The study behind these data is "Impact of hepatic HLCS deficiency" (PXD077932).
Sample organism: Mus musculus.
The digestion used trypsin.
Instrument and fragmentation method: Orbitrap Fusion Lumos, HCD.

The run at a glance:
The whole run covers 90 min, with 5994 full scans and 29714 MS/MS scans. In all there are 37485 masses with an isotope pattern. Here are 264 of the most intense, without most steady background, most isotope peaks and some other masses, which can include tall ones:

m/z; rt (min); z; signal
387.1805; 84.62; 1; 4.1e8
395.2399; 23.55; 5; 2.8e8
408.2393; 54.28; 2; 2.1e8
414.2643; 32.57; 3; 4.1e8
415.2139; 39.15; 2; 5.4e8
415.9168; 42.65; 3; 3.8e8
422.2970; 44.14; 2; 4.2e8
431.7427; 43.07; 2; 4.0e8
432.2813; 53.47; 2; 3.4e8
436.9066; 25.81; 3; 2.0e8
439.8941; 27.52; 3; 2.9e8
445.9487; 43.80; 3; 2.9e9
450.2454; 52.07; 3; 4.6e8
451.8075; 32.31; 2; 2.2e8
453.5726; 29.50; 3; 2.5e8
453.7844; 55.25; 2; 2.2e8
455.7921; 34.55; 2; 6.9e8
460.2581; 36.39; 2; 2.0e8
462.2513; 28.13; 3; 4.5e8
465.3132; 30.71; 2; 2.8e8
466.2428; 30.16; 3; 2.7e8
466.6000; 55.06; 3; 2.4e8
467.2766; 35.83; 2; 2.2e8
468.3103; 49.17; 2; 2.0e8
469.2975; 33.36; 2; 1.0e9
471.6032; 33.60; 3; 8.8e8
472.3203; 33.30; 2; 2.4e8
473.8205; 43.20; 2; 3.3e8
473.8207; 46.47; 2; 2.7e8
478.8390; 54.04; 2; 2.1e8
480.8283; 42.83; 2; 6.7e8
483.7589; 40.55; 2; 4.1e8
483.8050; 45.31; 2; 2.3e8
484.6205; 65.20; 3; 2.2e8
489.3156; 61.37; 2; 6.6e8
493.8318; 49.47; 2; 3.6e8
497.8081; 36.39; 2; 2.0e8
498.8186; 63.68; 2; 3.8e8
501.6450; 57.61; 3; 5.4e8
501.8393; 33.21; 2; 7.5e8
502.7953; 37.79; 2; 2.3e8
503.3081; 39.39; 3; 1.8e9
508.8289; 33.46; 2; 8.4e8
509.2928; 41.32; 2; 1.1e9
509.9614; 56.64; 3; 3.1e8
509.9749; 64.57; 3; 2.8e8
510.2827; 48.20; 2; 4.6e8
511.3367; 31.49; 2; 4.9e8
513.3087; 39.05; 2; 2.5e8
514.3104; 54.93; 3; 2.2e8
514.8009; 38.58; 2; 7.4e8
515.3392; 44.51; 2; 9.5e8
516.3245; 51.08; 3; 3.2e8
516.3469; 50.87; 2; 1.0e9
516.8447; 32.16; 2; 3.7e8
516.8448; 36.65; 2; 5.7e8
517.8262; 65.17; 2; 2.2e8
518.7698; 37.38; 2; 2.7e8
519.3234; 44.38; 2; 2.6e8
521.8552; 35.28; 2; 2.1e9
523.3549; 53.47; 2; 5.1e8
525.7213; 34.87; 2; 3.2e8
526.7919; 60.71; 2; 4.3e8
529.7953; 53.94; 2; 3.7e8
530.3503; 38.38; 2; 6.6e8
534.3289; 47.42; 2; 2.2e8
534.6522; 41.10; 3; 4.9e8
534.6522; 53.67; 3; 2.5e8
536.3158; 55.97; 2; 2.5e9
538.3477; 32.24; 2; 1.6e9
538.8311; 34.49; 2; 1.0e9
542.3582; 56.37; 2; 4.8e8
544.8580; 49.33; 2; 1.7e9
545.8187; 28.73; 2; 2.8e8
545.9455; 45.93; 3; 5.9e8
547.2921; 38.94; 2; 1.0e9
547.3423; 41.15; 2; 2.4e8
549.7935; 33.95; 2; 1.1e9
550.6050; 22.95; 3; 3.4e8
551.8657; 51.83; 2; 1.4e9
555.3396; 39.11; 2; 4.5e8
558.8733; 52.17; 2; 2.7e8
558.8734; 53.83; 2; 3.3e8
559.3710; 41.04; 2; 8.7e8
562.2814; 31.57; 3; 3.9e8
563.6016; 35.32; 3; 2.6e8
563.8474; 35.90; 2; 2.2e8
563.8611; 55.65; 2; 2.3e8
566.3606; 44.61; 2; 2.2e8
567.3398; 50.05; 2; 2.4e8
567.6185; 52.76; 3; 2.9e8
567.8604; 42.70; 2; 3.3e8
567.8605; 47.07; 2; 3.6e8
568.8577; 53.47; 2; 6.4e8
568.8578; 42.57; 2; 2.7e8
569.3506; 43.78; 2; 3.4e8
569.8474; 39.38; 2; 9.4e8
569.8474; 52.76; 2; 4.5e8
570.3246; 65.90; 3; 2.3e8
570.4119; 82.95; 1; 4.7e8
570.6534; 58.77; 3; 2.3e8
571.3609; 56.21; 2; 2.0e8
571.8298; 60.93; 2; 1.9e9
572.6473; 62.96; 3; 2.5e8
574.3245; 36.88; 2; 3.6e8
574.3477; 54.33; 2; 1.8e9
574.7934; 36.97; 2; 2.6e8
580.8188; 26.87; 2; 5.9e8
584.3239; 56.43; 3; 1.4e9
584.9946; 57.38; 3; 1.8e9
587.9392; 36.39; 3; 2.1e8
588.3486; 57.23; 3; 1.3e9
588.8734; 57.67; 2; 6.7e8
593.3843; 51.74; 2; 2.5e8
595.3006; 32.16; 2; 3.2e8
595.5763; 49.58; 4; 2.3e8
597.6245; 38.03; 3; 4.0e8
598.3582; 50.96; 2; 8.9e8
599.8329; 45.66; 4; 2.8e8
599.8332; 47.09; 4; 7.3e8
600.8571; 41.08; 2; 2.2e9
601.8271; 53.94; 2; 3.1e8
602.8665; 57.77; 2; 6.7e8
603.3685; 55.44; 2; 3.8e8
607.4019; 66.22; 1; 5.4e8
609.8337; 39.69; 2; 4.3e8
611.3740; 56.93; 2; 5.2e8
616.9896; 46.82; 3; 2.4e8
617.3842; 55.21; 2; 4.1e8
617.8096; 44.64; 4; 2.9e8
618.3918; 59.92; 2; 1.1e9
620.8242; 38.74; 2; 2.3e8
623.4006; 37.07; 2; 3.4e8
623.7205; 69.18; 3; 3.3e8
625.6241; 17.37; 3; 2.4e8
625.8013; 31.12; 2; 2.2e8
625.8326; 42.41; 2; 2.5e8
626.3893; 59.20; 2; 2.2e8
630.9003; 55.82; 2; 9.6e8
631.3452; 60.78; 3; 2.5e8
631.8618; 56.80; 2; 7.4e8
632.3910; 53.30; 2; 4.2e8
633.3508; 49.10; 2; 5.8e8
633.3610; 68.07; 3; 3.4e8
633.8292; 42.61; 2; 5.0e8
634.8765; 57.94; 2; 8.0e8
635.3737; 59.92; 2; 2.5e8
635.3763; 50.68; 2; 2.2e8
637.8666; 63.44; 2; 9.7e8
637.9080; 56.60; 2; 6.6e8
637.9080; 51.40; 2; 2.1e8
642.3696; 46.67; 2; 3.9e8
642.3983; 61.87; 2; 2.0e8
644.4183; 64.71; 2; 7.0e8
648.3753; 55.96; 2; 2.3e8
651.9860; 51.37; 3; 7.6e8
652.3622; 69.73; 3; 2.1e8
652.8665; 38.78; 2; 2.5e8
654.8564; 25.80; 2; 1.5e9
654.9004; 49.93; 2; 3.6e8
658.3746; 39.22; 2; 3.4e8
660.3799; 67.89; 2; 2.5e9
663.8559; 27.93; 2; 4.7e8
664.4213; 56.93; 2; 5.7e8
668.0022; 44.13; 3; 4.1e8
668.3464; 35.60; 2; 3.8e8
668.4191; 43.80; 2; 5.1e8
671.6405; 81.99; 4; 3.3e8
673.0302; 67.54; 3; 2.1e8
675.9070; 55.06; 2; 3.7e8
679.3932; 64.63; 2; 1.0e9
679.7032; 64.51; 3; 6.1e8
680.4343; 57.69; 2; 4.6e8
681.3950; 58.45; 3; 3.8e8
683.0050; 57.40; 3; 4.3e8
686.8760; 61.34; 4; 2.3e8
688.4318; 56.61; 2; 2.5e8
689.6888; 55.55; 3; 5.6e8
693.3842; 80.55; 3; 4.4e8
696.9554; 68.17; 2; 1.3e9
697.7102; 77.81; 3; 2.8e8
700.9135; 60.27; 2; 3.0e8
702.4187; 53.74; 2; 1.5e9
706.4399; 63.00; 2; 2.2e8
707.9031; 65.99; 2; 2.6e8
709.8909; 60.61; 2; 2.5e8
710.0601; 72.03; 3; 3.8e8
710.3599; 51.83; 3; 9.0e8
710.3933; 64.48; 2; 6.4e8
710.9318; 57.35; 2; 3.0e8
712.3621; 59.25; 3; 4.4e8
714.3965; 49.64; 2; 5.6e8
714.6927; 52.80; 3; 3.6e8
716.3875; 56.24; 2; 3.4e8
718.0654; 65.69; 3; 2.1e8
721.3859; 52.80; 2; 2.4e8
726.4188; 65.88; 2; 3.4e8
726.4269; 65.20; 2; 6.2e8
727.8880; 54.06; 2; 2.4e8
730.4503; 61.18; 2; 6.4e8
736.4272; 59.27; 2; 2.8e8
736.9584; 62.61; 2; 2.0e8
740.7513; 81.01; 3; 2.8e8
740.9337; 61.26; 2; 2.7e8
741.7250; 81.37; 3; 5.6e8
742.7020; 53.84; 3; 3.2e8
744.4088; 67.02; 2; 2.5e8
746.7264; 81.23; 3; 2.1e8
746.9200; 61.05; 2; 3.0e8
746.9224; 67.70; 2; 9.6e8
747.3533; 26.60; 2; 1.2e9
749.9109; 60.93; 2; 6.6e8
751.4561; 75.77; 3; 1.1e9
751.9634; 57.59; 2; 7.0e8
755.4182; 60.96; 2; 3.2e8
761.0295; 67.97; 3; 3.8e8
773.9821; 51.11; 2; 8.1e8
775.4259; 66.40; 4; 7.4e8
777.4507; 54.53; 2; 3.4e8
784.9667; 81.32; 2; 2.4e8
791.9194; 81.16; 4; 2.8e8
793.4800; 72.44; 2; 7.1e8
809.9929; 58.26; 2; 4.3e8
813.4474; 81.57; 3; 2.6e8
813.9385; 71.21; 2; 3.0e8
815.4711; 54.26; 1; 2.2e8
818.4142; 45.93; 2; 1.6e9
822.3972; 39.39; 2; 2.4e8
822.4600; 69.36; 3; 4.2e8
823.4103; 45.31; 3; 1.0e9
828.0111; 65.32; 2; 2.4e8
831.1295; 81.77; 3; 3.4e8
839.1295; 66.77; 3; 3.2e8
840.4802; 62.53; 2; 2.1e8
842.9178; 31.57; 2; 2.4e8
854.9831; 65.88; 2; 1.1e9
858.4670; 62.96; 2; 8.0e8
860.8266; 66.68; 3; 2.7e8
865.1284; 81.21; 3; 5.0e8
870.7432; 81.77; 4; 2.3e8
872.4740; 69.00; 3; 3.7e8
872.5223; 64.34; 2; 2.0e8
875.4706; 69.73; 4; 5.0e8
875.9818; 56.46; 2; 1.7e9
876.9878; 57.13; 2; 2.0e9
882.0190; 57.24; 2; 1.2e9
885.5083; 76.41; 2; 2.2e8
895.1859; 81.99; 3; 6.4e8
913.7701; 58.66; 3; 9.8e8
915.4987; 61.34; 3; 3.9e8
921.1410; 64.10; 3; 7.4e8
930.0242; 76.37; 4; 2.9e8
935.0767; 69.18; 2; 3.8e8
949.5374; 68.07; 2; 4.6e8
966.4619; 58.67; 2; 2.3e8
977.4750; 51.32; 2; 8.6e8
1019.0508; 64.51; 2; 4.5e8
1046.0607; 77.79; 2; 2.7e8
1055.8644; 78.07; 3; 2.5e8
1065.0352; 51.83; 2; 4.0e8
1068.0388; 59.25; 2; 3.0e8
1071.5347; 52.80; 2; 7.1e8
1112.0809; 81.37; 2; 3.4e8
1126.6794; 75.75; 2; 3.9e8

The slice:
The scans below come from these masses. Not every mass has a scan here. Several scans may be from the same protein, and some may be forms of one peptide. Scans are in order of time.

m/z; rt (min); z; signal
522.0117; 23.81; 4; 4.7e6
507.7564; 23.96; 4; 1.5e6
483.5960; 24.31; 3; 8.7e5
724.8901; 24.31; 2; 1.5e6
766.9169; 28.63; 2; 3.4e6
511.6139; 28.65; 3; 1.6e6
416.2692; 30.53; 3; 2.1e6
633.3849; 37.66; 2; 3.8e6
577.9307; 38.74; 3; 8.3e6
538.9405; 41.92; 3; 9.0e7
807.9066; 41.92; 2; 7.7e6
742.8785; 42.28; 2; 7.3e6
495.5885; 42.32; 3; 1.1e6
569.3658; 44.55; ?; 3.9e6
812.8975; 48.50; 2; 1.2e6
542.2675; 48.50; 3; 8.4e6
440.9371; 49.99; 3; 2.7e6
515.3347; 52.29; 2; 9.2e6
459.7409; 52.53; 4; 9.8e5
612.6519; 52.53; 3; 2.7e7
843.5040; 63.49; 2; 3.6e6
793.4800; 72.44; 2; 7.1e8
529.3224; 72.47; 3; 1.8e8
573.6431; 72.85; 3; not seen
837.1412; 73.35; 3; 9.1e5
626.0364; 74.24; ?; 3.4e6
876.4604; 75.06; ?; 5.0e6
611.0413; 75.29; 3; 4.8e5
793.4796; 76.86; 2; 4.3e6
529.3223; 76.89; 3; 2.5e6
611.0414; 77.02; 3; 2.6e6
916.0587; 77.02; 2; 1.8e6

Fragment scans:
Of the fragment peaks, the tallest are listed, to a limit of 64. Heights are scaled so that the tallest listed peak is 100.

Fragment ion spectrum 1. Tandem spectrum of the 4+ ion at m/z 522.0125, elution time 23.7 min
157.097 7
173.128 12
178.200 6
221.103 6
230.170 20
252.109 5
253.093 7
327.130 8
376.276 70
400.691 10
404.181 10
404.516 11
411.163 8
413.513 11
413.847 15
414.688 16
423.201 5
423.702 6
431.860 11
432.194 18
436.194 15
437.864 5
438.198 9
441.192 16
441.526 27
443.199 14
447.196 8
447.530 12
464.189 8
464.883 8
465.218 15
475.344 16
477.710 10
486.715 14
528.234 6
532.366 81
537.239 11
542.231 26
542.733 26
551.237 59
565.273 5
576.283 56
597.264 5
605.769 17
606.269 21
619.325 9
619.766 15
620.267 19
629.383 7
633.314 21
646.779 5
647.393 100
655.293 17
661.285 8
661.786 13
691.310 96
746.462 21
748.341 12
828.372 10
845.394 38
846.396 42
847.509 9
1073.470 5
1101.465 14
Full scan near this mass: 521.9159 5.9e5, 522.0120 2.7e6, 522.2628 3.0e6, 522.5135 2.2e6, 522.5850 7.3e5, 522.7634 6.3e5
Assigned peaks: {"157.10": "int GV", "230.17": "whole tag", "253.09": "int DH", "376.28": "y1", "411.16": "int HGSE", "413.51": "b10+++", "413.85": "b10+++ isotope", "414.69": "b6++", "443.20": "b7++", "447.20": "b11+++", "447.53": "b11+++ isotope", "475.34": "y2", "477.71": "b8-H2O++", "486.72": "b8++", "532.37": "y3", "542.23": "b9-H2O++", "542.73": "b9-H2O++ isotope", "551.24": "b9++", "576.28": "b4", "619.77": "b10++", "620.27": "b10++ isotope", "629.38": "y4-H2O", "647.39": "y4", "661.29": "b11-H2O++", "661.79": "b11-H2O++ isotope", "691.31": "b5", "746.46": "y5", "828.37": "b6", "847.51": "y6", "1073.47": "a9", "1101.47": "b9"}
Match: (tmt)-GSSDDHGSEHTVDGVK(tmt), 0.99
Protein: Carbonic anhydrase 3 (Ca3, P16015)

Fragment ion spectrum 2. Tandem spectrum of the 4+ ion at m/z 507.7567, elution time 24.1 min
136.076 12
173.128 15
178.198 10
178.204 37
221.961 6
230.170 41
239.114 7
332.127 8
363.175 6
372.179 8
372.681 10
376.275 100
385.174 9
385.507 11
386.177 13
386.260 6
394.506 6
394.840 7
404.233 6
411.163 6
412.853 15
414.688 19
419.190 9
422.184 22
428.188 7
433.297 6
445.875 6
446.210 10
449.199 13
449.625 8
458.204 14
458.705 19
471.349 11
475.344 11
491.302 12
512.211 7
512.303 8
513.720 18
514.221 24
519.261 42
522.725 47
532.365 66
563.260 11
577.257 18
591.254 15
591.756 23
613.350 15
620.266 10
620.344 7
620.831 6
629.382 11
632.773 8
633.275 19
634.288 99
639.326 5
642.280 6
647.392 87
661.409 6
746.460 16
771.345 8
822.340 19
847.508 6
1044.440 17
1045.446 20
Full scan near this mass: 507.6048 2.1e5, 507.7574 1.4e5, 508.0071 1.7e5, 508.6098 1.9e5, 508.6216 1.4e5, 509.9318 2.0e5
Compared with scan 1, the neutral mass is about 57.02 Da lighter. Recurring here: scan 1's y1, y2, y3, y4, y5 and y6. Moved by the same mass, divided by the ion's charge: scan 1's b4 to 519.26 (b3 here), b5 to 634.29 (b4 here), b6 to 771.35 (b5 here), b6++ to 386.18 (b5++ here), b7++ to 414.69 (b6++ here).
Assigned peaks: {"230.17": "whole tag", "239.11": "int HT", "376.28": "y1", "386.18": "b5++", "394.51": "b9+++", "394.84": "b9+++ isotope", "404.23": "b2", "411.16": "int HGSE", "414.69": "b6++", "428.19": "b10+++", "449.20": "b7-H2O++", "458.20": "b7++", "475.34": "y2", "513.72": "b8-H2O++", "519.26": "b3", "522.73": "b8++", "532.37": "y3", "591.25": "b9++", "629.38": "y4-H2O", "632.77": "b10-H2O++", "634.29": "b4", "647.39": "y4", "746.46": "y5", "771.35": "b5", "847.51": "y6", "1044.44": "b8", "1045.45": "b8 isotope"}
Match: (tmt)-SSDDHGSEHTVDGVK(tmt), 0.99
Protein: Carbonic anhydrase 3 (Ca3, P16015)

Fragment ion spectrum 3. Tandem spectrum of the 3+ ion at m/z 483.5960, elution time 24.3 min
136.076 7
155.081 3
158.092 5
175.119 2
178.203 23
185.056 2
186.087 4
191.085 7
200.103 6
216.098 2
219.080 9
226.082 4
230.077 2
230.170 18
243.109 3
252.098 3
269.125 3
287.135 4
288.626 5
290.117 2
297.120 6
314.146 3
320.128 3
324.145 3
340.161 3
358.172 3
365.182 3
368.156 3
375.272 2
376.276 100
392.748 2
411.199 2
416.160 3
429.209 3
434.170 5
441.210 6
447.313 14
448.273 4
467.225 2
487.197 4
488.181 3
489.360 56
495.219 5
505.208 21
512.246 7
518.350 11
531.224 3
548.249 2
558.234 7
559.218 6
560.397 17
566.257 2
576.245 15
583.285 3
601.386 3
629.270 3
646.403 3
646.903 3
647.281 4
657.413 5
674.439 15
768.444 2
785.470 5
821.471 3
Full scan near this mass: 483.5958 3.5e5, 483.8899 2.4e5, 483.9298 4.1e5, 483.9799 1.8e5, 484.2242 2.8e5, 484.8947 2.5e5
Assigned peaks: {"155.08": "b2-CH4SO", "158.09": "int NA-CO", "186.09": "int NA", "191.09": "a2", "200.10": "int AQ", "216.10": "int TN", "219.08": "b2", "230.17": "whole tag", "243.11": "int QN", "269.13": "int ATN-H2O", "287.14": "int ATN", "314.15": "int AQN", "320.13": "b3", "358.17": "int ATNA", "376.28": "y1", "416.16": "b4-H2O", "434.17": "b4", "441.21": "b5-CH4SO", "487.20": "b5-H2O", "488.18": "b5-NH3", "489.36": "y2", "505.21": "b5", "512.25": "b6-CH4SO", "548.25": "a6", "558.23": "b6-H2O", "559.22": "b6-NH3", "560.40": "y3", "576.25": "b6", "583.29": "b7-CH4SO", "629.27": "b7-H2O", "647.28": "b7", "657.41": "y4-NH3", "674.44": "y4", "785.47": "y5-NH3"}
Match: M(ox)ATNAAAQNAIK(tmt), 0.99
Protein: Talin-1 (Tln1, P26039)

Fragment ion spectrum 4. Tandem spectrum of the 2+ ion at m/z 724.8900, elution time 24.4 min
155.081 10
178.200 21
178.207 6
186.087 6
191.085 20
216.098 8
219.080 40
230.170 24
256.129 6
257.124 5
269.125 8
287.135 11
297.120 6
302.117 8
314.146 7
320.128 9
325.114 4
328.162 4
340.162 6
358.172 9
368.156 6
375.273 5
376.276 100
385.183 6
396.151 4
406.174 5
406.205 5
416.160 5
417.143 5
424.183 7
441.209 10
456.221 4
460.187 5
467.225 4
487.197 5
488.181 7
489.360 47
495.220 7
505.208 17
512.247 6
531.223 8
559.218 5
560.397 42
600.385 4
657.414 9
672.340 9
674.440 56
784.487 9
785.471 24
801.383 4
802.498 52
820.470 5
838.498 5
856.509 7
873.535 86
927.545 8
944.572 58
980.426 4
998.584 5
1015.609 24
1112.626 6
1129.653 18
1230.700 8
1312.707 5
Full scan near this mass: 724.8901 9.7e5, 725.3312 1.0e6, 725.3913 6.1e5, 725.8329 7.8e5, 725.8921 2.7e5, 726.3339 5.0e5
The same neutral mass as scan 3, in a different charge state and at about the same time. Recurring here: that scan's b2, b3, b5, y1, y2, y3 and y4.
Assigned peaks: {"155.08": "b2-CH4SO", "186.09": "int NA", "191.09": "a2", "216.10": "int TN", "219.08": "b2", "230.17": "whole tag", "256.13": "b3-CH4SO", "257.12": "int NAA", "269.13": "int ATN-H2O", "287.14": "int ATN", "302.12": "b3-H2O", "314.15": "int AQN", "320.13": "b3", "328.16": "int NAAA", "358.17": "int ATNA", "376.28": "y1", "385.18": "int AAQN", "416.16": "b4-H2O", "417.14": "b4-NH3", "441.21": "b5-CH4SO", "487.20": "b5-H2O", "488.18": "b5-NH3", "489.36": "y2", "505.21": "b5", "512.25": "b6-CH4SO", "559.22": "b6-NH3", "560.40": "y3", "657.41": "y4-NH3", "674.44": "y4", "785.47": "y5-NH3", "802.50": "y5", "856.51": "y6-NH3", "873.54": "y6", "927.55": "y7-NH3", "944.57": "y7", "998.58": "y8-NH3", "1015.61": "y8", "1112.63": "y9-NH3", "1129.65": "y9", "1230.70": "y10"}
Match: M(ox)ATNAAAQNAIK(tmt), 0.99
Protein: Talin-1 (Tln1, P26039)

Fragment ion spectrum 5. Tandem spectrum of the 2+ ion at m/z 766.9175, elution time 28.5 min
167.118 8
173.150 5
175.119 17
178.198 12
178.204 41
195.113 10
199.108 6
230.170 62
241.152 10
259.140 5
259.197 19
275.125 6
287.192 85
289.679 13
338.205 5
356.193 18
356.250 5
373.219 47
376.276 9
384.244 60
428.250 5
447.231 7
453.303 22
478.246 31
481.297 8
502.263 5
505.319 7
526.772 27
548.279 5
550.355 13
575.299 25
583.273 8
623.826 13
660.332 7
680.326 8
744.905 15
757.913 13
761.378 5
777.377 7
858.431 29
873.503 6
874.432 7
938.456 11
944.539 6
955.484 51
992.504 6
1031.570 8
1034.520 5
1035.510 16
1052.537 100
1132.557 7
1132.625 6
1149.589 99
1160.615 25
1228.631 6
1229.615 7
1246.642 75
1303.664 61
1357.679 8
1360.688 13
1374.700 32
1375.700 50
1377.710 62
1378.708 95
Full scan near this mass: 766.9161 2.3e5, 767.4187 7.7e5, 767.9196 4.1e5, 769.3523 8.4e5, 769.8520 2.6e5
Assigned peaks: {"167.12": "int PP-CO", "175.12": "y1", "195.11": "int PP", "199.11": "int PT", "230.17": "whole tag", "259.14": "y2-NH3", "259.20": "a1", "287.19": "b1", "356.19": "y3-NH3", "356.25": "a2", "373.22": "y3", "384.24": "b2", "453.30": "a3", "478.25": "y9++", "481.30": "b3", "502.26": "y4", "526.77": "y10++", "575.30": "y11++", "583.27": "int PPTASE", "623.83": "y12++", "660.33": "y6", "757.91": "precursor-H2O++", "761.38": "y7", "858.43": "y8", "873.50": "b7", "938.46": "y9-NH3", "944.54": "b8", "955.48": "y9", "1031.57": "b9", "1034.52": "y10-H2O", "1035.51": "y10-NH3", "1052.54": "y10", "1132.56": "y11-NH3", "1132.63": "a10", "1149.59": "y11", "1160.62": "b10", "1228.63": "y12-H2O", "1229.62": "y12-NH3", "1246.64": "y12"}
Match: (tmt)-GPPPPPTASEPTR, 0.99
Protein: Transcription elongation regulator 1 (Tcerg1, Q8CGF7)

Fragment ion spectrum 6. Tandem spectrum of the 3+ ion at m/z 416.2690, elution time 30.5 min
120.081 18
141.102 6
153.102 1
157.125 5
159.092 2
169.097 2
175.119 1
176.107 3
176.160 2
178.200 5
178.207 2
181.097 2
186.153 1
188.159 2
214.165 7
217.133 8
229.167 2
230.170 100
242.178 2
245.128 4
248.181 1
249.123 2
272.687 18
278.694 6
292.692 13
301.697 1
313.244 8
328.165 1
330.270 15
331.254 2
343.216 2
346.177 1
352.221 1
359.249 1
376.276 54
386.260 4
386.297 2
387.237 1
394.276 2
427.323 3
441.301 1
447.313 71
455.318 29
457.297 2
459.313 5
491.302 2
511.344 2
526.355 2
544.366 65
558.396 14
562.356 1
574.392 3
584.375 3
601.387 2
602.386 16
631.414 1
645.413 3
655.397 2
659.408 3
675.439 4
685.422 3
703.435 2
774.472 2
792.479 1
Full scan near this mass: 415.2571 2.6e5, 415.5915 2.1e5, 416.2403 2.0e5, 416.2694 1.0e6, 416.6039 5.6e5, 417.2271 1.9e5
Assigned peaks: {"120.08": "immonium F", "141.10": "int PA-CO", "169.10": "int PA", "217.13": "int PF-CO", "230.17": "whole tag", "245.13": "int PF", "249.12": "int FT", "272.69": "y3++", "292.69": "b3-H2O++", "301.70": "b3++", "328.17": "int PFT-H2O", "330.27": "a1", "343.22": "b4-H2O++", "346.18": "int PFT", "352.22": "b4++", "359.25": "y1-NH3", "376.28": "y1", "427.32": "a2", "447.31": "y2", "455.32": "b2", "526.36": "y3-H2O", "544.37": "y3", "574.39": "a3", "584.38": "b3-H2O", "602.39": "b3", "645.41": "y4", "675.44": "a4", "685.42": "b4-H2O", "703.44": "b4", "774.47": "y5-H2O", "792.48": "y5"}
Match: K(tmt)PFTPAK(tmt), 0.75
Protein: Phenylalanine--tRNA ligase alpha subunit (Farsa, Q8C0C7), if the peptide is right

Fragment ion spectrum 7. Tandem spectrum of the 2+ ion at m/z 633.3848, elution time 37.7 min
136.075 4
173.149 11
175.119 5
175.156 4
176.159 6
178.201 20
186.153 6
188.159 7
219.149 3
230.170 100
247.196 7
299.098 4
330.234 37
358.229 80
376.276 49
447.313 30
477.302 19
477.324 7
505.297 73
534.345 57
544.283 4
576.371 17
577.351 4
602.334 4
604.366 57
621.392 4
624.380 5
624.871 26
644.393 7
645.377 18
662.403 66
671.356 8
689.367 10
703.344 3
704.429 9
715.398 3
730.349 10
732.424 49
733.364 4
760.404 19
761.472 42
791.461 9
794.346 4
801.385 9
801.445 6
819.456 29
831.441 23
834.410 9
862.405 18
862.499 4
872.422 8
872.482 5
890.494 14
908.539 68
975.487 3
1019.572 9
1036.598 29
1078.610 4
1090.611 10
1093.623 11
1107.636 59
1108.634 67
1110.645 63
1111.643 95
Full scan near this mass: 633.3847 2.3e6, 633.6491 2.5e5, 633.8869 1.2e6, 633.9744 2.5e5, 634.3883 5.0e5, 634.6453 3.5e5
Assigned peaks: {"230.17": "whole tag", "330.23": "a1", "358.23": "b1", "376.28": "y1", "447.31": "y2", "477.30": "a2", "505.30": "b2", "534.35": "y3", "576.37": "a3", "604.37": "b3", "624.38": "precursor-H2O++", "624.87": "precursor-NH3++", "644.39": "y4-H2O", "645.38": "y4-NH3", "662.40": "y4", "704.43": "a4", "715.40": "b4-NH3", "732.42": "b4", "761.47": "y5", "791.46": "a5", "801.45": "b5-H2O", "819.46": "b5", "862.50": "a6", "872.48": "b6-H2O", "890.49": "b6", "908.54": "y6"}
Match: (tmt)-QFVQSAK(tmt), 0.99
Protein: Talin-1 (Tln1, P26039)

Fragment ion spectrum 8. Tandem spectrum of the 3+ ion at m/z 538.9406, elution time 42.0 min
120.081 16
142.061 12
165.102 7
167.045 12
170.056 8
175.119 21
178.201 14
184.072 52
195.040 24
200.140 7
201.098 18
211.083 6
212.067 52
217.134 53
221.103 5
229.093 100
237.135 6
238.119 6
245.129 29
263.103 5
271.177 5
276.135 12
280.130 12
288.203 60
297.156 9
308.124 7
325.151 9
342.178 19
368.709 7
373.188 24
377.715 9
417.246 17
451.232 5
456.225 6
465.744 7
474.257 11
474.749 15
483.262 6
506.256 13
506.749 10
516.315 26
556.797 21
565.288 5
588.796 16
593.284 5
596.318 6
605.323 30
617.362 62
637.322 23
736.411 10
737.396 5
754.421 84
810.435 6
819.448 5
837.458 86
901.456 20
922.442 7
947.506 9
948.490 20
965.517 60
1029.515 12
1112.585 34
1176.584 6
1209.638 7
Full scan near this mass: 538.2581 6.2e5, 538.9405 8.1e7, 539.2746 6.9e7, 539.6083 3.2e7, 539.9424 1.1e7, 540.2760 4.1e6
Assigned peaks: {"120.08": "immonium F", "175.12": "y1", "201.10": "a2", "211.08": "b2-H2O", "212.07": "b2-NH3", "217.13": "int PF-CO", "229.09": "b2", "245.13": "int PF", "271.18": "y2-NH3", "276.14": "int FQ", "288.20": "y2", "325.15": "b3-NH3", "342.18": "b3", "368.71": "y6-H2O++", "373.19": "int PFQ", "377.72": "y6++", "417.25": "y3", "451.23": "y7++", "506.26": "y8-H2O++", "506.75": "y8-NH3++", "516.32": "y4", "556.80": "y9-CH4SO++", "588.80": "y9++", "605.32": "y10-CH4SO++", "617.36": "y5", "637.32": "y10++", "736.41": "y6-H2O", "737.40": "y6-NH3", "754.42": "y6", "837.46": "y7-CH4SO", "901.46": "y7", "965.52": "y8-CH4SO", "1029.52": "y8", "1112.59": "y9-CH4SO", "1176.58": "y9", "1209.64": "y10-CH4SO"}
Match: NNIPFQM(ox)HTVELR, 0.99
Protein: Glutathione S-transferase theta-1 (Gstt1, Q64471)

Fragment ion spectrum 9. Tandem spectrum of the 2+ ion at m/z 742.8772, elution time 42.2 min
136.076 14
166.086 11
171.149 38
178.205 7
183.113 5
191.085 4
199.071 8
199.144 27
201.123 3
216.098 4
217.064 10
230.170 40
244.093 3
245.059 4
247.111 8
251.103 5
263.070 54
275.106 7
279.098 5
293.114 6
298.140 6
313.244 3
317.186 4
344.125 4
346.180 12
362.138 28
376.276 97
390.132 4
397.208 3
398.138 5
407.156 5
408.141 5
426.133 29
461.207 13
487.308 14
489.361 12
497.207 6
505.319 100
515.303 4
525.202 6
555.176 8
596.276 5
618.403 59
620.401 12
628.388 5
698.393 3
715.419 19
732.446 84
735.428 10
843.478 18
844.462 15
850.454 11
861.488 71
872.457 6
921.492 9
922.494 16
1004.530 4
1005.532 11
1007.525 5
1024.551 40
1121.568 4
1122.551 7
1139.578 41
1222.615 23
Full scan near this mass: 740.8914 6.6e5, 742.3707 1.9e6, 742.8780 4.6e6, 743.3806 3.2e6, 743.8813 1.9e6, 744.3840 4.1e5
Assigned peaks: {"136.08": "immonium Y", "171.15": "a2", "199.14": "b2", "216.10": "int EN-CO", "230.17": "whole tag", "244.09": "int EN", "247.11": "int VM(ox)", "251.10": "int DY-CO", "263.07": "int M(ox)D", "279.10": "int DY", "293.11": "int YE", "346.18": "b3", "362.14": "int VM(ox)D", "376.28": "y1", "390.13": "int DYE-H2O", "397.21": "b4-CH4SO", "407.16": "int YEN", "408.14": "int DYE", "426.13": "int M(ox)DY", "461.21": "b4", "487.31": "y2-H2O", "505.32": "y2", "525.20": "int VM(ox)DY", "555.18": "int M(ox)DYE", "618.40": "y3", "715.42": "y4-NH3", "732.45": "y4", "843.48": "y5-H2O", "844.46": "y5-NH3", "861.49": "y5", "1007.53": "y6-NH3", "1024.55": "y6", "1121.57": "y7-H2O", "1122.55": "y7-NH3", "1139.58": "y7", "1222.62": "y8-CH4SO"}
Match: VVM(ox)DYENLEK(tmt), 0.99
Protein: Purine nucleoside phosphorylase (Pnp, P23492)

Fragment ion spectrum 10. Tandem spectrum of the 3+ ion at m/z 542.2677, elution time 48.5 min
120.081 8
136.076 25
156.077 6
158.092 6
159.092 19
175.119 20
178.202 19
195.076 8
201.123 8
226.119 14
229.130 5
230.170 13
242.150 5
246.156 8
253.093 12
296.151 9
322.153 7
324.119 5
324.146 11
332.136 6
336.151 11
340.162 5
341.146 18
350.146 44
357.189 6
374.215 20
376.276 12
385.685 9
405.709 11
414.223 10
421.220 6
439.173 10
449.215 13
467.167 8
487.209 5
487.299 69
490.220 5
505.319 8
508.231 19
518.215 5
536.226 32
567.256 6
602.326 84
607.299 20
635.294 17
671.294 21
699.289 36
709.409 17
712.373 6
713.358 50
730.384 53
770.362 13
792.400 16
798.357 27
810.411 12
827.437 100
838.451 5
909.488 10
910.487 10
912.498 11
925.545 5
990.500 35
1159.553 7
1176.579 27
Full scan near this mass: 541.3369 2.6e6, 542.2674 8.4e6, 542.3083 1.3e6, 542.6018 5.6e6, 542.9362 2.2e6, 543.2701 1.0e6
Assigned peaks: {"136.08": "immonium Y", "158.09": "y1-NH3", "159.09": "immonium W", "175.12": "y1", "226.12": "int PQ", "229.13": "y2-NH3", "242.15": "int LQ", "246.16": "y2", "253.09": "int DH", "296.15": "int HW-CO", "324.15": "int HW", "341.15": "int PQD", "350.15": "int PDH", "357.19": "y3-NH3", "374.22": "y3", "405.71": "y7-NH3++", "414.22": "y7++", "421.22": "a4", "439.17": "int DHW", "449.22": "b4", "487.21": "int HWY", "487.30": "y4", "536.23": "int PDHW", "602.33": "y5", "607.30": "a5", "635.29": "b5", "699.29": "int PDHWY", "712.37": "y6-H2O", "713.36": "y6-NH3", "730.38": "y6", "770.36": "a6", "798.36": "b6", "810.41": "y7-NH3", "827.44": "y7", "990.50": "y8", "1159.55": "y9-NH3", "1176.58": "y9"}
Match: VPDHWYPQDLQAR, 0.99
Protein: Glutathione S-transferase theta-1 (Gstt1, Q64471)

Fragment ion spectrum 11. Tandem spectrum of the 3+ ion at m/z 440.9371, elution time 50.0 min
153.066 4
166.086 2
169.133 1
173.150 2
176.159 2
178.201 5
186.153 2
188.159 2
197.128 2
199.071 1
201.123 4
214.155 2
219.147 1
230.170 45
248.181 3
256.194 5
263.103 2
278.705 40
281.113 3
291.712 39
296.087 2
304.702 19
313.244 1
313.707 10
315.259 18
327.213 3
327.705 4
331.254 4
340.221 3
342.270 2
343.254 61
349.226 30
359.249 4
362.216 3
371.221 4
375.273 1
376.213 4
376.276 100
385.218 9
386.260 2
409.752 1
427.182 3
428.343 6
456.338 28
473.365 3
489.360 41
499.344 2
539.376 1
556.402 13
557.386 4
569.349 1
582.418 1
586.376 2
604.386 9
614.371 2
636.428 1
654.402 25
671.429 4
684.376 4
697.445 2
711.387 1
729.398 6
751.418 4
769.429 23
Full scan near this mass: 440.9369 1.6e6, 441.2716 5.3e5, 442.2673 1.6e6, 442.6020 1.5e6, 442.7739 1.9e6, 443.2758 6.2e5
Assigned peaks: {"230.17": "whole tag", "315.26": "a1", "343.25": "b1", "359.25": "y1-NH3", "376.28": "y1", "428.34": "a2", "456.34": "b2", "489.36": "y2", "539.38": "b3-H2O", "557.39": "b3", "654.40": "b4-H2O"}
Match: (tmt)-LLTDC(cam)LK(tmt), 0.90
Protein: Serine/threonine-protein kinase A-Raf (Araf, P04627)

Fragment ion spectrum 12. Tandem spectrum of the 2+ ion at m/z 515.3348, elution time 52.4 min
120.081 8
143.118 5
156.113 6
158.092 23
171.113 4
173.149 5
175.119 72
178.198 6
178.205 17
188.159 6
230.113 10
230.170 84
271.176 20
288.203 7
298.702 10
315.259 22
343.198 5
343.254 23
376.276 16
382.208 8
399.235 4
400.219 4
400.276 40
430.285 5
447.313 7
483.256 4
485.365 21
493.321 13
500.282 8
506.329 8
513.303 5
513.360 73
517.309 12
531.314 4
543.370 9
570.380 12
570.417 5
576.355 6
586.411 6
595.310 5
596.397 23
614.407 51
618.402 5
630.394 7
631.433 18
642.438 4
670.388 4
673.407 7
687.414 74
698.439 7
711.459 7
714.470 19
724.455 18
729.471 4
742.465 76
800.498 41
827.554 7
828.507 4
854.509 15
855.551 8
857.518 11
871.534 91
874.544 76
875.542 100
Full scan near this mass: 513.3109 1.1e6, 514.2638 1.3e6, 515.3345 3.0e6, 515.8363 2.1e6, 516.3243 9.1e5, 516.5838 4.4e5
Assigned peaks: {"143.12": "int GI-CO", "158.09": "y1-NH3", "171.11": "int GI", "175.12": "y1", "230.11": "int TQ", "230.17": "whole tag", "271.18": "y2-NH3", "288.20": "y2", "315.26": "a1", "343.20": "int ITQ", "343.25": "b1", "399.24": "y3-NH3", "400.22": "int GITQ", "400.28": "b2", "485.37": "a3", "500.28": "y4-NH3", "506.33": "precursor-H2O++", "513.36": "b3", "517.31": "y4", "586.41": "a4", "596.40": "b4-H2O", "614.41": "b4", "630.39": "y5", "670.39": "y6-NH3", "687.41": "y6", "714.47": "a5", "724.46": "b5-H2O", "742.47": "b5", "827.55": "a6", "855.55": "b6"}
Match: (tmt)-LGITQLR, 0.99
Protein: Phenylalanine--tRNA ligase alpha subunit (Farsa, Q8C0C7)

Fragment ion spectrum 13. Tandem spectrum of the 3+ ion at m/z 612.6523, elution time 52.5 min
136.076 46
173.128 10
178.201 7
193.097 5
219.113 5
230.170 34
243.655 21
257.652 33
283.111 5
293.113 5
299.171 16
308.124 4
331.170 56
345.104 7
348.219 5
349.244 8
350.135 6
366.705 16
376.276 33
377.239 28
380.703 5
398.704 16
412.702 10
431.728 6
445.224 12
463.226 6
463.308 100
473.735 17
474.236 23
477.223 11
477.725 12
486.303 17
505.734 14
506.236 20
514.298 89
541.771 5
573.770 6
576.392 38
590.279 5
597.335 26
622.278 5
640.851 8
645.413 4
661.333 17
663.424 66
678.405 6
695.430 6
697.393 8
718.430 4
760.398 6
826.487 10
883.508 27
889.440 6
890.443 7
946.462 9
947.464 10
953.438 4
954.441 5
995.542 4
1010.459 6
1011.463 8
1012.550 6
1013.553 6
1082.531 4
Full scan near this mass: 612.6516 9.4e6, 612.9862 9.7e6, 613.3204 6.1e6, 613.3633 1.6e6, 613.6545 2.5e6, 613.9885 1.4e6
Assigned peaks: {"136.08": "immonium Y", "230.17": "whole tag", "257.65": "b2++", "293.11": "int YE", "308.12": "int GYS", "331.17": "b3++", "349.24": "a1", "350.14": "int YEG", "376.28": "y1", "377.24": "b1", "412.70": "b4++", "463.31": "y2", "477.22": "b5++", "477.73": "b5++ isotope", "486.30": "a2", "505.73": "b6++", "514.30": "b2", "576.39": "y3", "597.34": "b3-CH4SO", "645.41": "y4-H2O", "661.33": "b3", "663.42": "y4", "760.40": "b4-CH4SO", "826.49": "y5", "883.51": "y6", "889.44": "b5-CH4SO", "946.46": "b6-CH4SO", "947.46": "b6-CH4SO isotope", "953.44": "b5", "1010.46": "b6", "1012.55": "y7", "1013.55": "y7 isotope"}
Match: (tmt)-FHM(ox)YEGYSLSK(tmt), 0.99
Protein: Purine nucleoside phosphorylase (Pnp, P23492)

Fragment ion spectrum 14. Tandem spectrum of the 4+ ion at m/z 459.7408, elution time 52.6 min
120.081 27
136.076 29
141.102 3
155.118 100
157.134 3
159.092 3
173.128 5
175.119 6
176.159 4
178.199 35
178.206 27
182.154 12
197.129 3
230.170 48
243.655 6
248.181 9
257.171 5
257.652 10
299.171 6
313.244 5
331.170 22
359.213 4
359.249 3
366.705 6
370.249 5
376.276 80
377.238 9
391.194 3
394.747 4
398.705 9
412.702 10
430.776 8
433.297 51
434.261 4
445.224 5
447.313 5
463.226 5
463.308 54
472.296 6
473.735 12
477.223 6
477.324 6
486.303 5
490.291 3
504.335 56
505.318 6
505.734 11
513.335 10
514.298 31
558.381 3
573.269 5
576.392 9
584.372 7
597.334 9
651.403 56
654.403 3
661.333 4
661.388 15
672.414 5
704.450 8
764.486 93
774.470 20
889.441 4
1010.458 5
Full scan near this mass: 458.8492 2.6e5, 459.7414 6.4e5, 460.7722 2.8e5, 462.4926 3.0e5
The same neutral mass as scan 13, at another charge and at about the same time. Recurring here: that scan's b3++, b4++, b5++, b6, b6++, y1, y2 and y3.
Assigned peaks: {"120.08": "immonium F", "136.08": "immonium Y", "230.17": "whole tag", "257.65": "b2++", "331.17": "b3++", "359.25": "y1-NH3", "376.28": "y1", "377.24": "b1", "412.70": "b4++", "463.31": "y2", "477.22": "b5++", "486.30": "a2", "505.73": "b6++", "514.30": "b2", "558.38": "y3-H2O", "576.39": "y3", "597.33": "b3-CH4SO", "661.33": "b3", "889.44": "b5-CH4SO", "1010.46": "b6"}
Match: (tmt)-FHM(ox)YEGYSLSK(tmt), 0.99
Protein: Purine nucleoside phosphorylase (Pnp, P23492)

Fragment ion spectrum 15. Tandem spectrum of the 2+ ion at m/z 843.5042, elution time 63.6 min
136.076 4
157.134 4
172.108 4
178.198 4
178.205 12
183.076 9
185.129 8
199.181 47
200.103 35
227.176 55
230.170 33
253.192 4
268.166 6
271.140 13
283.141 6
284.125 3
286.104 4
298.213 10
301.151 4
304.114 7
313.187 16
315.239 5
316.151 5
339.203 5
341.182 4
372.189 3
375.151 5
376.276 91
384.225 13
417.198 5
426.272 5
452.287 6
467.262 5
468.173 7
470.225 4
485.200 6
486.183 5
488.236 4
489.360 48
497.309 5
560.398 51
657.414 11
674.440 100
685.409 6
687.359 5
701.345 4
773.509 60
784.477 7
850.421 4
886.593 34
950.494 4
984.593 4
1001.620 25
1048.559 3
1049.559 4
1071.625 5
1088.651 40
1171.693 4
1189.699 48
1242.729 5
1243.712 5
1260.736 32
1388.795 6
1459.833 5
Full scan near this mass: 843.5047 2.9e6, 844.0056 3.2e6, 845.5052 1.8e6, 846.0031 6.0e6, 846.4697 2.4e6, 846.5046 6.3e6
Assigned peaks: {"157.13": "int LA-CO", "172.11": "int AQ-CO", "185.13": "int LA", "199.18": "a2", "200.10": "int AQ", "227.18": "b2", "230.17": "whole tag", "271.14": "int AQA", "283.14": "int QAT-H2O", "286.10": "int TSD-H2O", "298.21": "b3", "301.15": "int QAT", "304.11": "int TSD", "313.19": "int LAQ", "316.15": "int SDL", "372.19": "int AQAT", "375.15": "int ATSD", "376.28": "y1", "384.23": "int LAQA", "417.20": "int TSDL", "426.27": "b4", "489.36": "y2", "497.31": "b5", "560.40": "y3", "657.41": "y4-NH3", "674.44": "y4", "773.51": "y5", "886.59": "y6", "984.59": "y7-NH3", "1001.62": "y7", "1071.63": "y8-NH3", "1088.65": "y8", "1171.69": "y9-H2O", "1189.70": "y9", "1242.73": "y10-H2O", "1243.71": "y10-NH3", "1260.74": "y10", "1388.80": "y11", "1459.83": "y12"}
Match: ILAQATSDLVNAIK(tmt), 0.99
Protein: Talin-1 (Tln1, P26039)

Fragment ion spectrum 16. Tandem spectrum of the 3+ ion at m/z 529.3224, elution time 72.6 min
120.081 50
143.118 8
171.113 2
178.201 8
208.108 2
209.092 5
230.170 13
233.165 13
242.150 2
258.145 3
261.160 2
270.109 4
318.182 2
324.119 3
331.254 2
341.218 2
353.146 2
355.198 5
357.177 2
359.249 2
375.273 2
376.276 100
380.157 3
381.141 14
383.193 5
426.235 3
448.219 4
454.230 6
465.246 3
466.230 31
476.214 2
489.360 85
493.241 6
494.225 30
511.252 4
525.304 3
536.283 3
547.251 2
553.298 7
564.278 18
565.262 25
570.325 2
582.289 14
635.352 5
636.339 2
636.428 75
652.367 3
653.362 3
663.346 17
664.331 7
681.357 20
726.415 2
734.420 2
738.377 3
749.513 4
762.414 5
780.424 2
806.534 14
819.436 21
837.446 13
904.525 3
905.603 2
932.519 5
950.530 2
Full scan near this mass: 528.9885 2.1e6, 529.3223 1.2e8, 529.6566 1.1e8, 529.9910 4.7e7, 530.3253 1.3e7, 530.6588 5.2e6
Assigned peaks: {"120.08": "immonium F", "143.12": "int GI-CO", "171.11": "int GI", "208.11": "b2-H2O", "209.09": "b2-NH3", "230.17": "whole tag", "233.17": "int IF-CO", "242.15": "int GIA", "261.16": "int IF", "270.11": "int PDG", "318.18": "int GIF", "324.12": "b3-NH3", "341.22": "int GIAV", "357.18": "int DGIA", "359.25": "y1-NH3", "376.28": "y1", "380.16": "b4-H2O", "381.14": "b4-NH3", "383.19": "int PDGI", "454.23": "int PDGIA", "489.36": "y2", "493.24": "b5-H2O", "494.23": "b5-NH3", "511.25": "b5", "553.30": "int PDGIAV", "564.28": "b6-H2O", "565.26": "b6-NH3", "582.29": "b6", "636.43": "y3", "653.36": "a7", "663.35": "b7-H2O", "664.33": "b7-NH3", "681.36": "b7", "749.51": "y4", "762.41": "b8-H2O", "780.42": "b8", "806.53": "y5", "819.44": "b9-H2O", "837.45": "b9", "905.60": "y6", "932.52": "b10-H2O", "950.53": "b10"}
Match: QPDGIAVVGIFLK(tmt), 0.99
Protein: Carbonic anhydrase 3 (Ca3, P16015)

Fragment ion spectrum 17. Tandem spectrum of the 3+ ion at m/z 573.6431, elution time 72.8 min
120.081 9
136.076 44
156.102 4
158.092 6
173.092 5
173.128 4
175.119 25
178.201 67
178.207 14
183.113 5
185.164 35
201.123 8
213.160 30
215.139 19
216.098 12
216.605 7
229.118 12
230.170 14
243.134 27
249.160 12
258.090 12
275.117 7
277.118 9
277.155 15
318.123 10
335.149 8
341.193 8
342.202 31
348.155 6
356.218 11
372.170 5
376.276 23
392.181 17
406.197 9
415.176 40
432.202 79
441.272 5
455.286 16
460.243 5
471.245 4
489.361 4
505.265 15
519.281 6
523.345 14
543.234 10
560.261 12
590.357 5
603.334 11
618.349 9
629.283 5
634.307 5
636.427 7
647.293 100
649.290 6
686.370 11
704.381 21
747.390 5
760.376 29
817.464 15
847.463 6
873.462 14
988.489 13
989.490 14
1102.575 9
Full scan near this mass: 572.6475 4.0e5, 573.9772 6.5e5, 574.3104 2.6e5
Assigned peaks: {"136.08": "immonium Y", "158.09": "y1-NH3", "173.13": "int LS-CO", "175.12": "y1", "183.11": "int LS-H2O", "185.16": "a2", "201.12": "int LS", "213.16": "b2", "215.14": "int LE-CO", "216.10": "int SQ", "216.61": "y3++", "229.12": "int LD", "243.13": "int LE", "249.16": "int LY-CO", "258.09": "int PC(cam)", "277.16": "int LY", "318.12": "y2-NH3", "335.15": "y2", "342.20": "b3", "356.22": "int LEL", "392.18": "int YLD", "406.20": "int ELY", "415.18": "y3-NH3", "432.20": "y3", "455.29": "b4", "505.27": "int LYLD", "519.28": "int LELY", "543.23": "y4-NH3", "560.26": "y4", "590.36": "a5", "618.35": "b5", "629.28": "y5-H2O", "647.29": "y5", "760.38": "y6", "873.46": "y7", "988.49": "y8", "989.49": "y8 isotope"}
Match: VLELYLDLLSQPC(cam)R, 0.99
Protein: Glutathione S-transferase theta-1 (Gstt1, Q64471)

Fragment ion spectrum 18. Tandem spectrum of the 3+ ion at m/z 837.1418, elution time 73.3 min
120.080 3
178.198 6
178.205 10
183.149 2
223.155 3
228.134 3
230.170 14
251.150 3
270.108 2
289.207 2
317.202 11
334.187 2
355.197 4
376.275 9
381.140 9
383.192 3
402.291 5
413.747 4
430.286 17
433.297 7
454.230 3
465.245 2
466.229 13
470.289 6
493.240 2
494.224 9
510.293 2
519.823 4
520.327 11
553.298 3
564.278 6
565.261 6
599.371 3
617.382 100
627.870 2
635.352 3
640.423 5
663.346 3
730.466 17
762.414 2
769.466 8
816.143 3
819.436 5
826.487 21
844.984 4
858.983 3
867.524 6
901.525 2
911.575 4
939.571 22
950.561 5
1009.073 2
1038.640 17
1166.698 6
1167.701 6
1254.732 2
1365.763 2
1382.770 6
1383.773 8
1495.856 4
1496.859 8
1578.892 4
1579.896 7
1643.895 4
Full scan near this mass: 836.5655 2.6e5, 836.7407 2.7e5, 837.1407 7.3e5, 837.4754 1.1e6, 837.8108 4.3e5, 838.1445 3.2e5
Assigned peaks: {"223.16": "int HL-CO", "228.13": "int VQ", "230.17": "whole tag", "251.15": "int HL", "289.21": "a1", "317.20": "b1", "355.20": "int LPSG", "376.28": "y1", "402.29": "a2", "430.29": "b2", "433.30": "y2", "510.29": "int PLEGL", "520.33": "y3", "599.37": "y4-H2O", "617.38": "y4", "640.42": "b4", "730.47": "y5", "769.47": "b5", "826.49": "b6", "867.52": "y6", "911.58": "a7", "939.57": "b7", "950.56": "y7-CH4SO", "1038.64": "b8", "1166.70": "b9", "1167.70": "b9 isotope", "1382.77": "b11", "1383.77": "b11 isotope", "1495.86": "b12", "1578.89": "b13-CH4SO", "1579.90": "b13-CH4SO isotope"}
Match: (tmt)-SIPLEGLVQSELM(ox)HLPSGK(tmt), 0.99
Protein: Phenylalanine--tRNA ligase alpha subunit (Farsa, Q8C0C7)

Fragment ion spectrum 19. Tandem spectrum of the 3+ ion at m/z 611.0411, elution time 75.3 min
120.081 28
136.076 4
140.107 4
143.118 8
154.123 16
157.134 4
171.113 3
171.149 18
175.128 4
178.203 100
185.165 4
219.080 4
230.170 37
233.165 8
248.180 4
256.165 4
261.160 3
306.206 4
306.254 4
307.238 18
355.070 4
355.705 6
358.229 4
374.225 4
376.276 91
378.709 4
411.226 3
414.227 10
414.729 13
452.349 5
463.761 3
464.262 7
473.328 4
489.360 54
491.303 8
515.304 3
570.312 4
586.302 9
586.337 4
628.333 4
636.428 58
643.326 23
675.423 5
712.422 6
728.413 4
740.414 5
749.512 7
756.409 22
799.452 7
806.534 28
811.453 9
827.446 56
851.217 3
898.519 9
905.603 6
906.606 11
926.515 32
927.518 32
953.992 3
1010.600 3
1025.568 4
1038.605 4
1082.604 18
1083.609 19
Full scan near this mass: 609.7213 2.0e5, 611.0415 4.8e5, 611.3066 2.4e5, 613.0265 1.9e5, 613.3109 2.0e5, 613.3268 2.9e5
Against scan 16, this peptide measures about 245.16 Da heavier. Shared peaks include scan 16's y1, y2, y3, y4, y5 and y6. Moved by the same mass: scan 16's b5 to 756.41, b6 to 827.45, b7 to 926.52, b9 to 1082.60.
Assigned peaks: {"120.08": "immonium F", "143.12": "int GI-CO", "171.11": "int GI", "230.17": "whole tag", "233.17": "int IF-CO", "256.17": "int VVG", "261.16": "int IF", "358.23": "b1", "376.28": "y1", "489.36": "y2", "586.30": "b3", "636.43": "y3", "643.33": "b4", "728.41": "a5", "749.51": "y4", "756.41": "b5", "799.45": "a6", "806.53": "y5", "827.45": "b6", "898.52": "a7", "905.60": "y6", "926.52": "b7", "927.52": "b7 isotope", "1082.60": "b9", "1083.61": "b9 isotope"}
Match: (tmt)-QP(ox)DGIAVVGIFLK(tmt), 0.70
Protein: Carbonic anhydrase 3 (Ca3, P16015), if the peptide is right

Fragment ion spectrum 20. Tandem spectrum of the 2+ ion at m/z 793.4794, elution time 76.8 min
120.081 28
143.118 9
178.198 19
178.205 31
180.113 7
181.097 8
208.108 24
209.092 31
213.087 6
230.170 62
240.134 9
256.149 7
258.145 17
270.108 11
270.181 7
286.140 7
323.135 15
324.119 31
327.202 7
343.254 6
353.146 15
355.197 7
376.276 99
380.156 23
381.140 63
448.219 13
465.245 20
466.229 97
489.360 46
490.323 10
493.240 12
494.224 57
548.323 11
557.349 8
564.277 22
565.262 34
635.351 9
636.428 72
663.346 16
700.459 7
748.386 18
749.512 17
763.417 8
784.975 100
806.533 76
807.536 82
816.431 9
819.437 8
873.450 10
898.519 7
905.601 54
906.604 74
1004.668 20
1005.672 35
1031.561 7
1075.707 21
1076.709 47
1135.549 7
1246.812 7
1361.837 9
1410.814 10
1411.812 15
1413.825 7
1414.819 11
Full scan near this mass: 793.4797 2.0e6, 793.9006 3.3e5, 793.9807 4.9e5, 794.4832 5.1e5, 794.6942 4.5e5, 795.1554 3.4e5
Same neutral mass as scan 16, at another charge, but 4 min later. The peaks in common include scan 16's y1, y2, y3, y4, y5 and y6.
Assigned peaks: {"120.08": "immonium F", "208.11": "b2-H2O", "209.09": "b2-NH3", "213.09": "int PD", "230.17": "whole tag", "270.11": "int PDG", "270.18": "int AVV", "286.14": "int DGI", "323.14": "b3-H2O", "324.12": "b3-NH3", "327.20": "int AVVG", "376.28": "y1", "380.16": "b4-H2O", "381.14": "b4-NH3", "489.36": "y2", "493.24": "b5-H2O", "494.22": "b5-NH3", "564.28": "b6-H2O", "565.26": "b6-NH3", "636.43": "y3", "663.35": "b7-H2O", "749.51": "y4", "806.53": "y5", "819.44": "b9-H2O", "905.60": "y6", "1004.67": "y7", "1075.71": "y8"}
Match: QPDGIAVVGIFLK(tmt), 0.99
Protein: Carbonic anhydrase 3 (Ca3, P16015)

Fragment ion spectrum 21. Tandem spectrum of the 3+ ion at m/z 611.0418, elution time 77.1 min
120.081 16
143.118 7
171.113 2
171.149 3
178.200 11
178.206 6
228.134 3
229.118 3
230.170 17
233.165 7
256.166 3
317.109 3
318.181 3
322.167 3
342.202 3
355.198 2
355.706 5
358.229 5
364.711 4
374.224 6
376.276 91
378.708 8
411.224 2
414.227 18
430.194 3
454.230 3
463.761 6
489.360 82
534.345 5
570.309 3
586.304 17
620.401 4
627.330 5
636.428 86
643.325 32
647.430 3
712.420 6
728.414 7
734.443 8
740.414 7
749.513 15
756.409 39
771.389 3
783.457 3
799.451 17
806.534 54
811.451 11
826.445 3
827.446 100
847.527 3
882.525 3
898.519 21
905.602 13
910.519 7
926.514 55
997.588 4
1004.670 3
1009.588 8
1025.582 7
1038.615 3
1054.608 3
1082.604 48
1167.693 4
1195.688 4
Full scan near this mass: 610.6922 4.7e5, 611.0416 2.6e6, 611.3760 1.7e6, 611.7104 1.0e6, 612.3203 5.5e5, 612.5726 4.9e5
Relative to scan 16, this peptide measures about 245.16 Da heavier. Recurring here: scan 16's y1, y2, y3, y4, y5 and y6. Moved by the same mass: that scan's b5 to 756.41, b6 to 827.45, b7 to 926.51, b8 to 1025.58, b9 to 1082.60.
Assigned peaks: {"120.08": "immonium F", "143.12": "int GI-CO", "171.11": "int GI", "230.17": "whole tag", "256.17": "int VVG", "318.18": "int GIF", "358.23": "b1", "376.28": "y1", "489.36": "y2", "586.30": "b3", "636.43": "y3", "643.33": "b4", "728.41": "a5", "749.51": "y4", "756.41": "b5", "799.45": "a6", "806.53": "y5", "827.45": "b6", "898.52": "a7", "905.60": "y6", "926.51": "b7", "997.59": "a8", "1004.67": "y7", "1025.58": "b8", "1054.61": "a9", "1082.60": "b9", "1167.69": "a10", "1195.69": "b10"}
Match: (tmt)-QP(ox)DGIAVVGIFLK(tmt), 0.70
Protein: Carbonic anhydrase 3 (Ca3, P16015), if the peptide is right

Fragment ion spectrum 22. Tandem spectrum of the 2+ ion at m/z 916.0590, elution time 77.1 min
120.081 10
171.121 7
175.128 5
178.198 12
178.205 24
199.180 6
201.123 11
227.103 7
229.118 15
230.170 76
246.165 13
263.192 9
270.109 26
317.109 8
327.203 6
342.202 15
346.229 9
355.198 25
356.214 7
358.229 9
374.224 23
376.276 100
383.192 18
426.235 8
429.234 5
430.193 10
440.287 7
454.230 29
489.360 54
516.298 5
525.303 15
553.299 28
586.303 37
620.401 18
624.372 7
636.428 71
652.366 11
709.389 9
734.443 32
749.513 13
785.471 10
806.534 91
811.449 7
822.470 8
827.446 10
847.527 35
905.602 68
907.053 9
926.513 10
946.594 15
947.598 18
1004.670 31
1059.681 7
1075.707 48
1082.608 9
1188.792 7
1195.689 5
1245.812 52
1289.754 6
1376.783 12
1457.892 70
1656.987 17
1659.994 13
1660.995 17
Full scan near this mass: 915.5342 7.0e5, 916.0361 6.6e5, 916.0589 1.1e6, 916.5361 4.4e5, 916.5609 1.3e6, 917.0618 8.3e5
Assigned peaks: no ion series assigned
Match: no confident match

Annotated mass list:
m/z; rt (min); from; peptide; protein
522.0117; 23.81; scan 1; (tmt)-GSSDDHGSEHTVDGVK(tmt); Ca3
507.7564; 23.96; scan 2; (tmt)-SSDDHGSEHTVDGVK(tmt); Ca3
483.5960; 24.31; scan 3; M(ox)ATNAAAQNAIK(tmt); Tln1
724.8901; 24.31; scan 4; M(ox)ATNAAAQNAIK(tmt); Tln1
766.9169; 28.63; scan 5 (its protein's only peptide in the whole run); (tmt)-GPPPPPTASEPTR; Tcerg1 (rests on one peptide)
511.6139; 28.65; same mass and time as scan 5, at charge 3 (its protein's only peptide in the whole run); (tmt)-GPPPPPTASEPTR; Tcerg1 (rests on one peptide)
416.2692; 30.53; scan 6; K(tmt)PFTPAK(tmt) (uncertain); Farsa, if the peptide is right
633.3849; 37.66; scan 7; (tmt)-QFVQSAK(tmt); Tln1
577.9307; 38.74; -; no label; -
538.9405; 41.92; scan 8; NNIPFQM(ox)HTVELR; Gstt1
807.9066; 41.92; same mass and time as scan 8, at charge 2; NNIPFQM(ox)HTVELR; Gstt1
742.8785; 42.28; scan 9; VVM(ox)DYENLEK(tmt); Pnp
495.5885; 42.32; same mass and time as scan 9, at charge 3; VVM(ox)DYENLEK(tmt); Pnp
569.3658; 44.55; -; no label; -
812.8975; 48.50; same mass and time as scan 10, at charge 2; VPDHWYPQDLQAR; Gstt1
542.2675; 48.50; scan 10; VPDHWYPQDLQAR; Gstt1
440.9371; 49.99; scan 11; (tmt)-LLTDC(cam)LK(tmt); Araf
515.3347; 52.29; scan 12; (tmt)-LGITQLR; Farsa
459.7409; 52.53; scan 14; (tmt)-FHM(ox)YEGYSLSK(tmt); Pnp
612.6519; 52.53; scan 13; (tmt)-FHM(ox)YEGYSLSK(tmt); Pnp
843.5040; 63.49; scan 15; ILAQATSDLVNAIK(tmt); Tln1
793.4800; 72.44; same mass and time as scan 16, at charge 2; QPDGIAVVGIFLK(tmt); Ca3
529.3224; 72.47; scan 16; QPDGIAVVGIFLK(tmt); Ca3
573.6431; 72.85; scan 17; VLELYLDLLSQPC(cam)R; Gstt1
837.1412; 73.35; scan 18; (tmt)-SIPLEGLVQSELM(ox)HLPSGK(tmt); Farsa
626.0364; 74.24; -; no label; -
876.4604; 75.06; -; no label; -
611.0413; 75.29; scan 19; (tmt)-QP(ox)DGIAVVGIFLK(tmt) (uncertain); Ca3, if the peptide is right
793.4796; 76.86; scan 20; QPDGIAVVGIFLK(tmt); Ca3
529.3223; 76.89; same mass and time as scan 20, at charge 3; QPDGIAVVGIFLK(tmt); Ca3
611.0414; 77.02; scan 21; (tmt)-QP(ox)DGIAVVGIFLK(tmt) (uncertain); Ca3, if the peptide is right
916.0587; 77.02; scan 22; no label; -

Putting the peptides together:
- Scans 1, 2, 16 and 20: 3 peptides of Carbonic anhydrase 3 (Ca3, P16015). These scans cover residues 98-113 and 136-148 of its 260 residues. Scans 19 and 21 may belong here too.
- Scans 3, 4, 7 and 15: 3 peptides of Talin-1 (Tln1, P26039). These scans cover residues 828-841, 899-910 and 1524-1530 of its 2541 residues.
- Scans 8, 10 and 17: 3 peptides of Glutathione S-transferase theta-1 (Gstt1, Q64471). These scans cover residues 2-15, 24-36 and 80-92 of its 240 residues.
- Scans 9, 13 and 14: 2 peptides of Purine nucleoside phosphorylase (Pnp, P23492). These scans cover residues 85-95 and 245-254 of its 289 residues.
- Scans 12 and 18: 2 peptides of Phenylalanine--tRNA ligase alpha subunit (Farsa, Q8C0C7). These scans cover residues 83-101 and 398-404 of its 508 residues. Scan 6 may belong here too.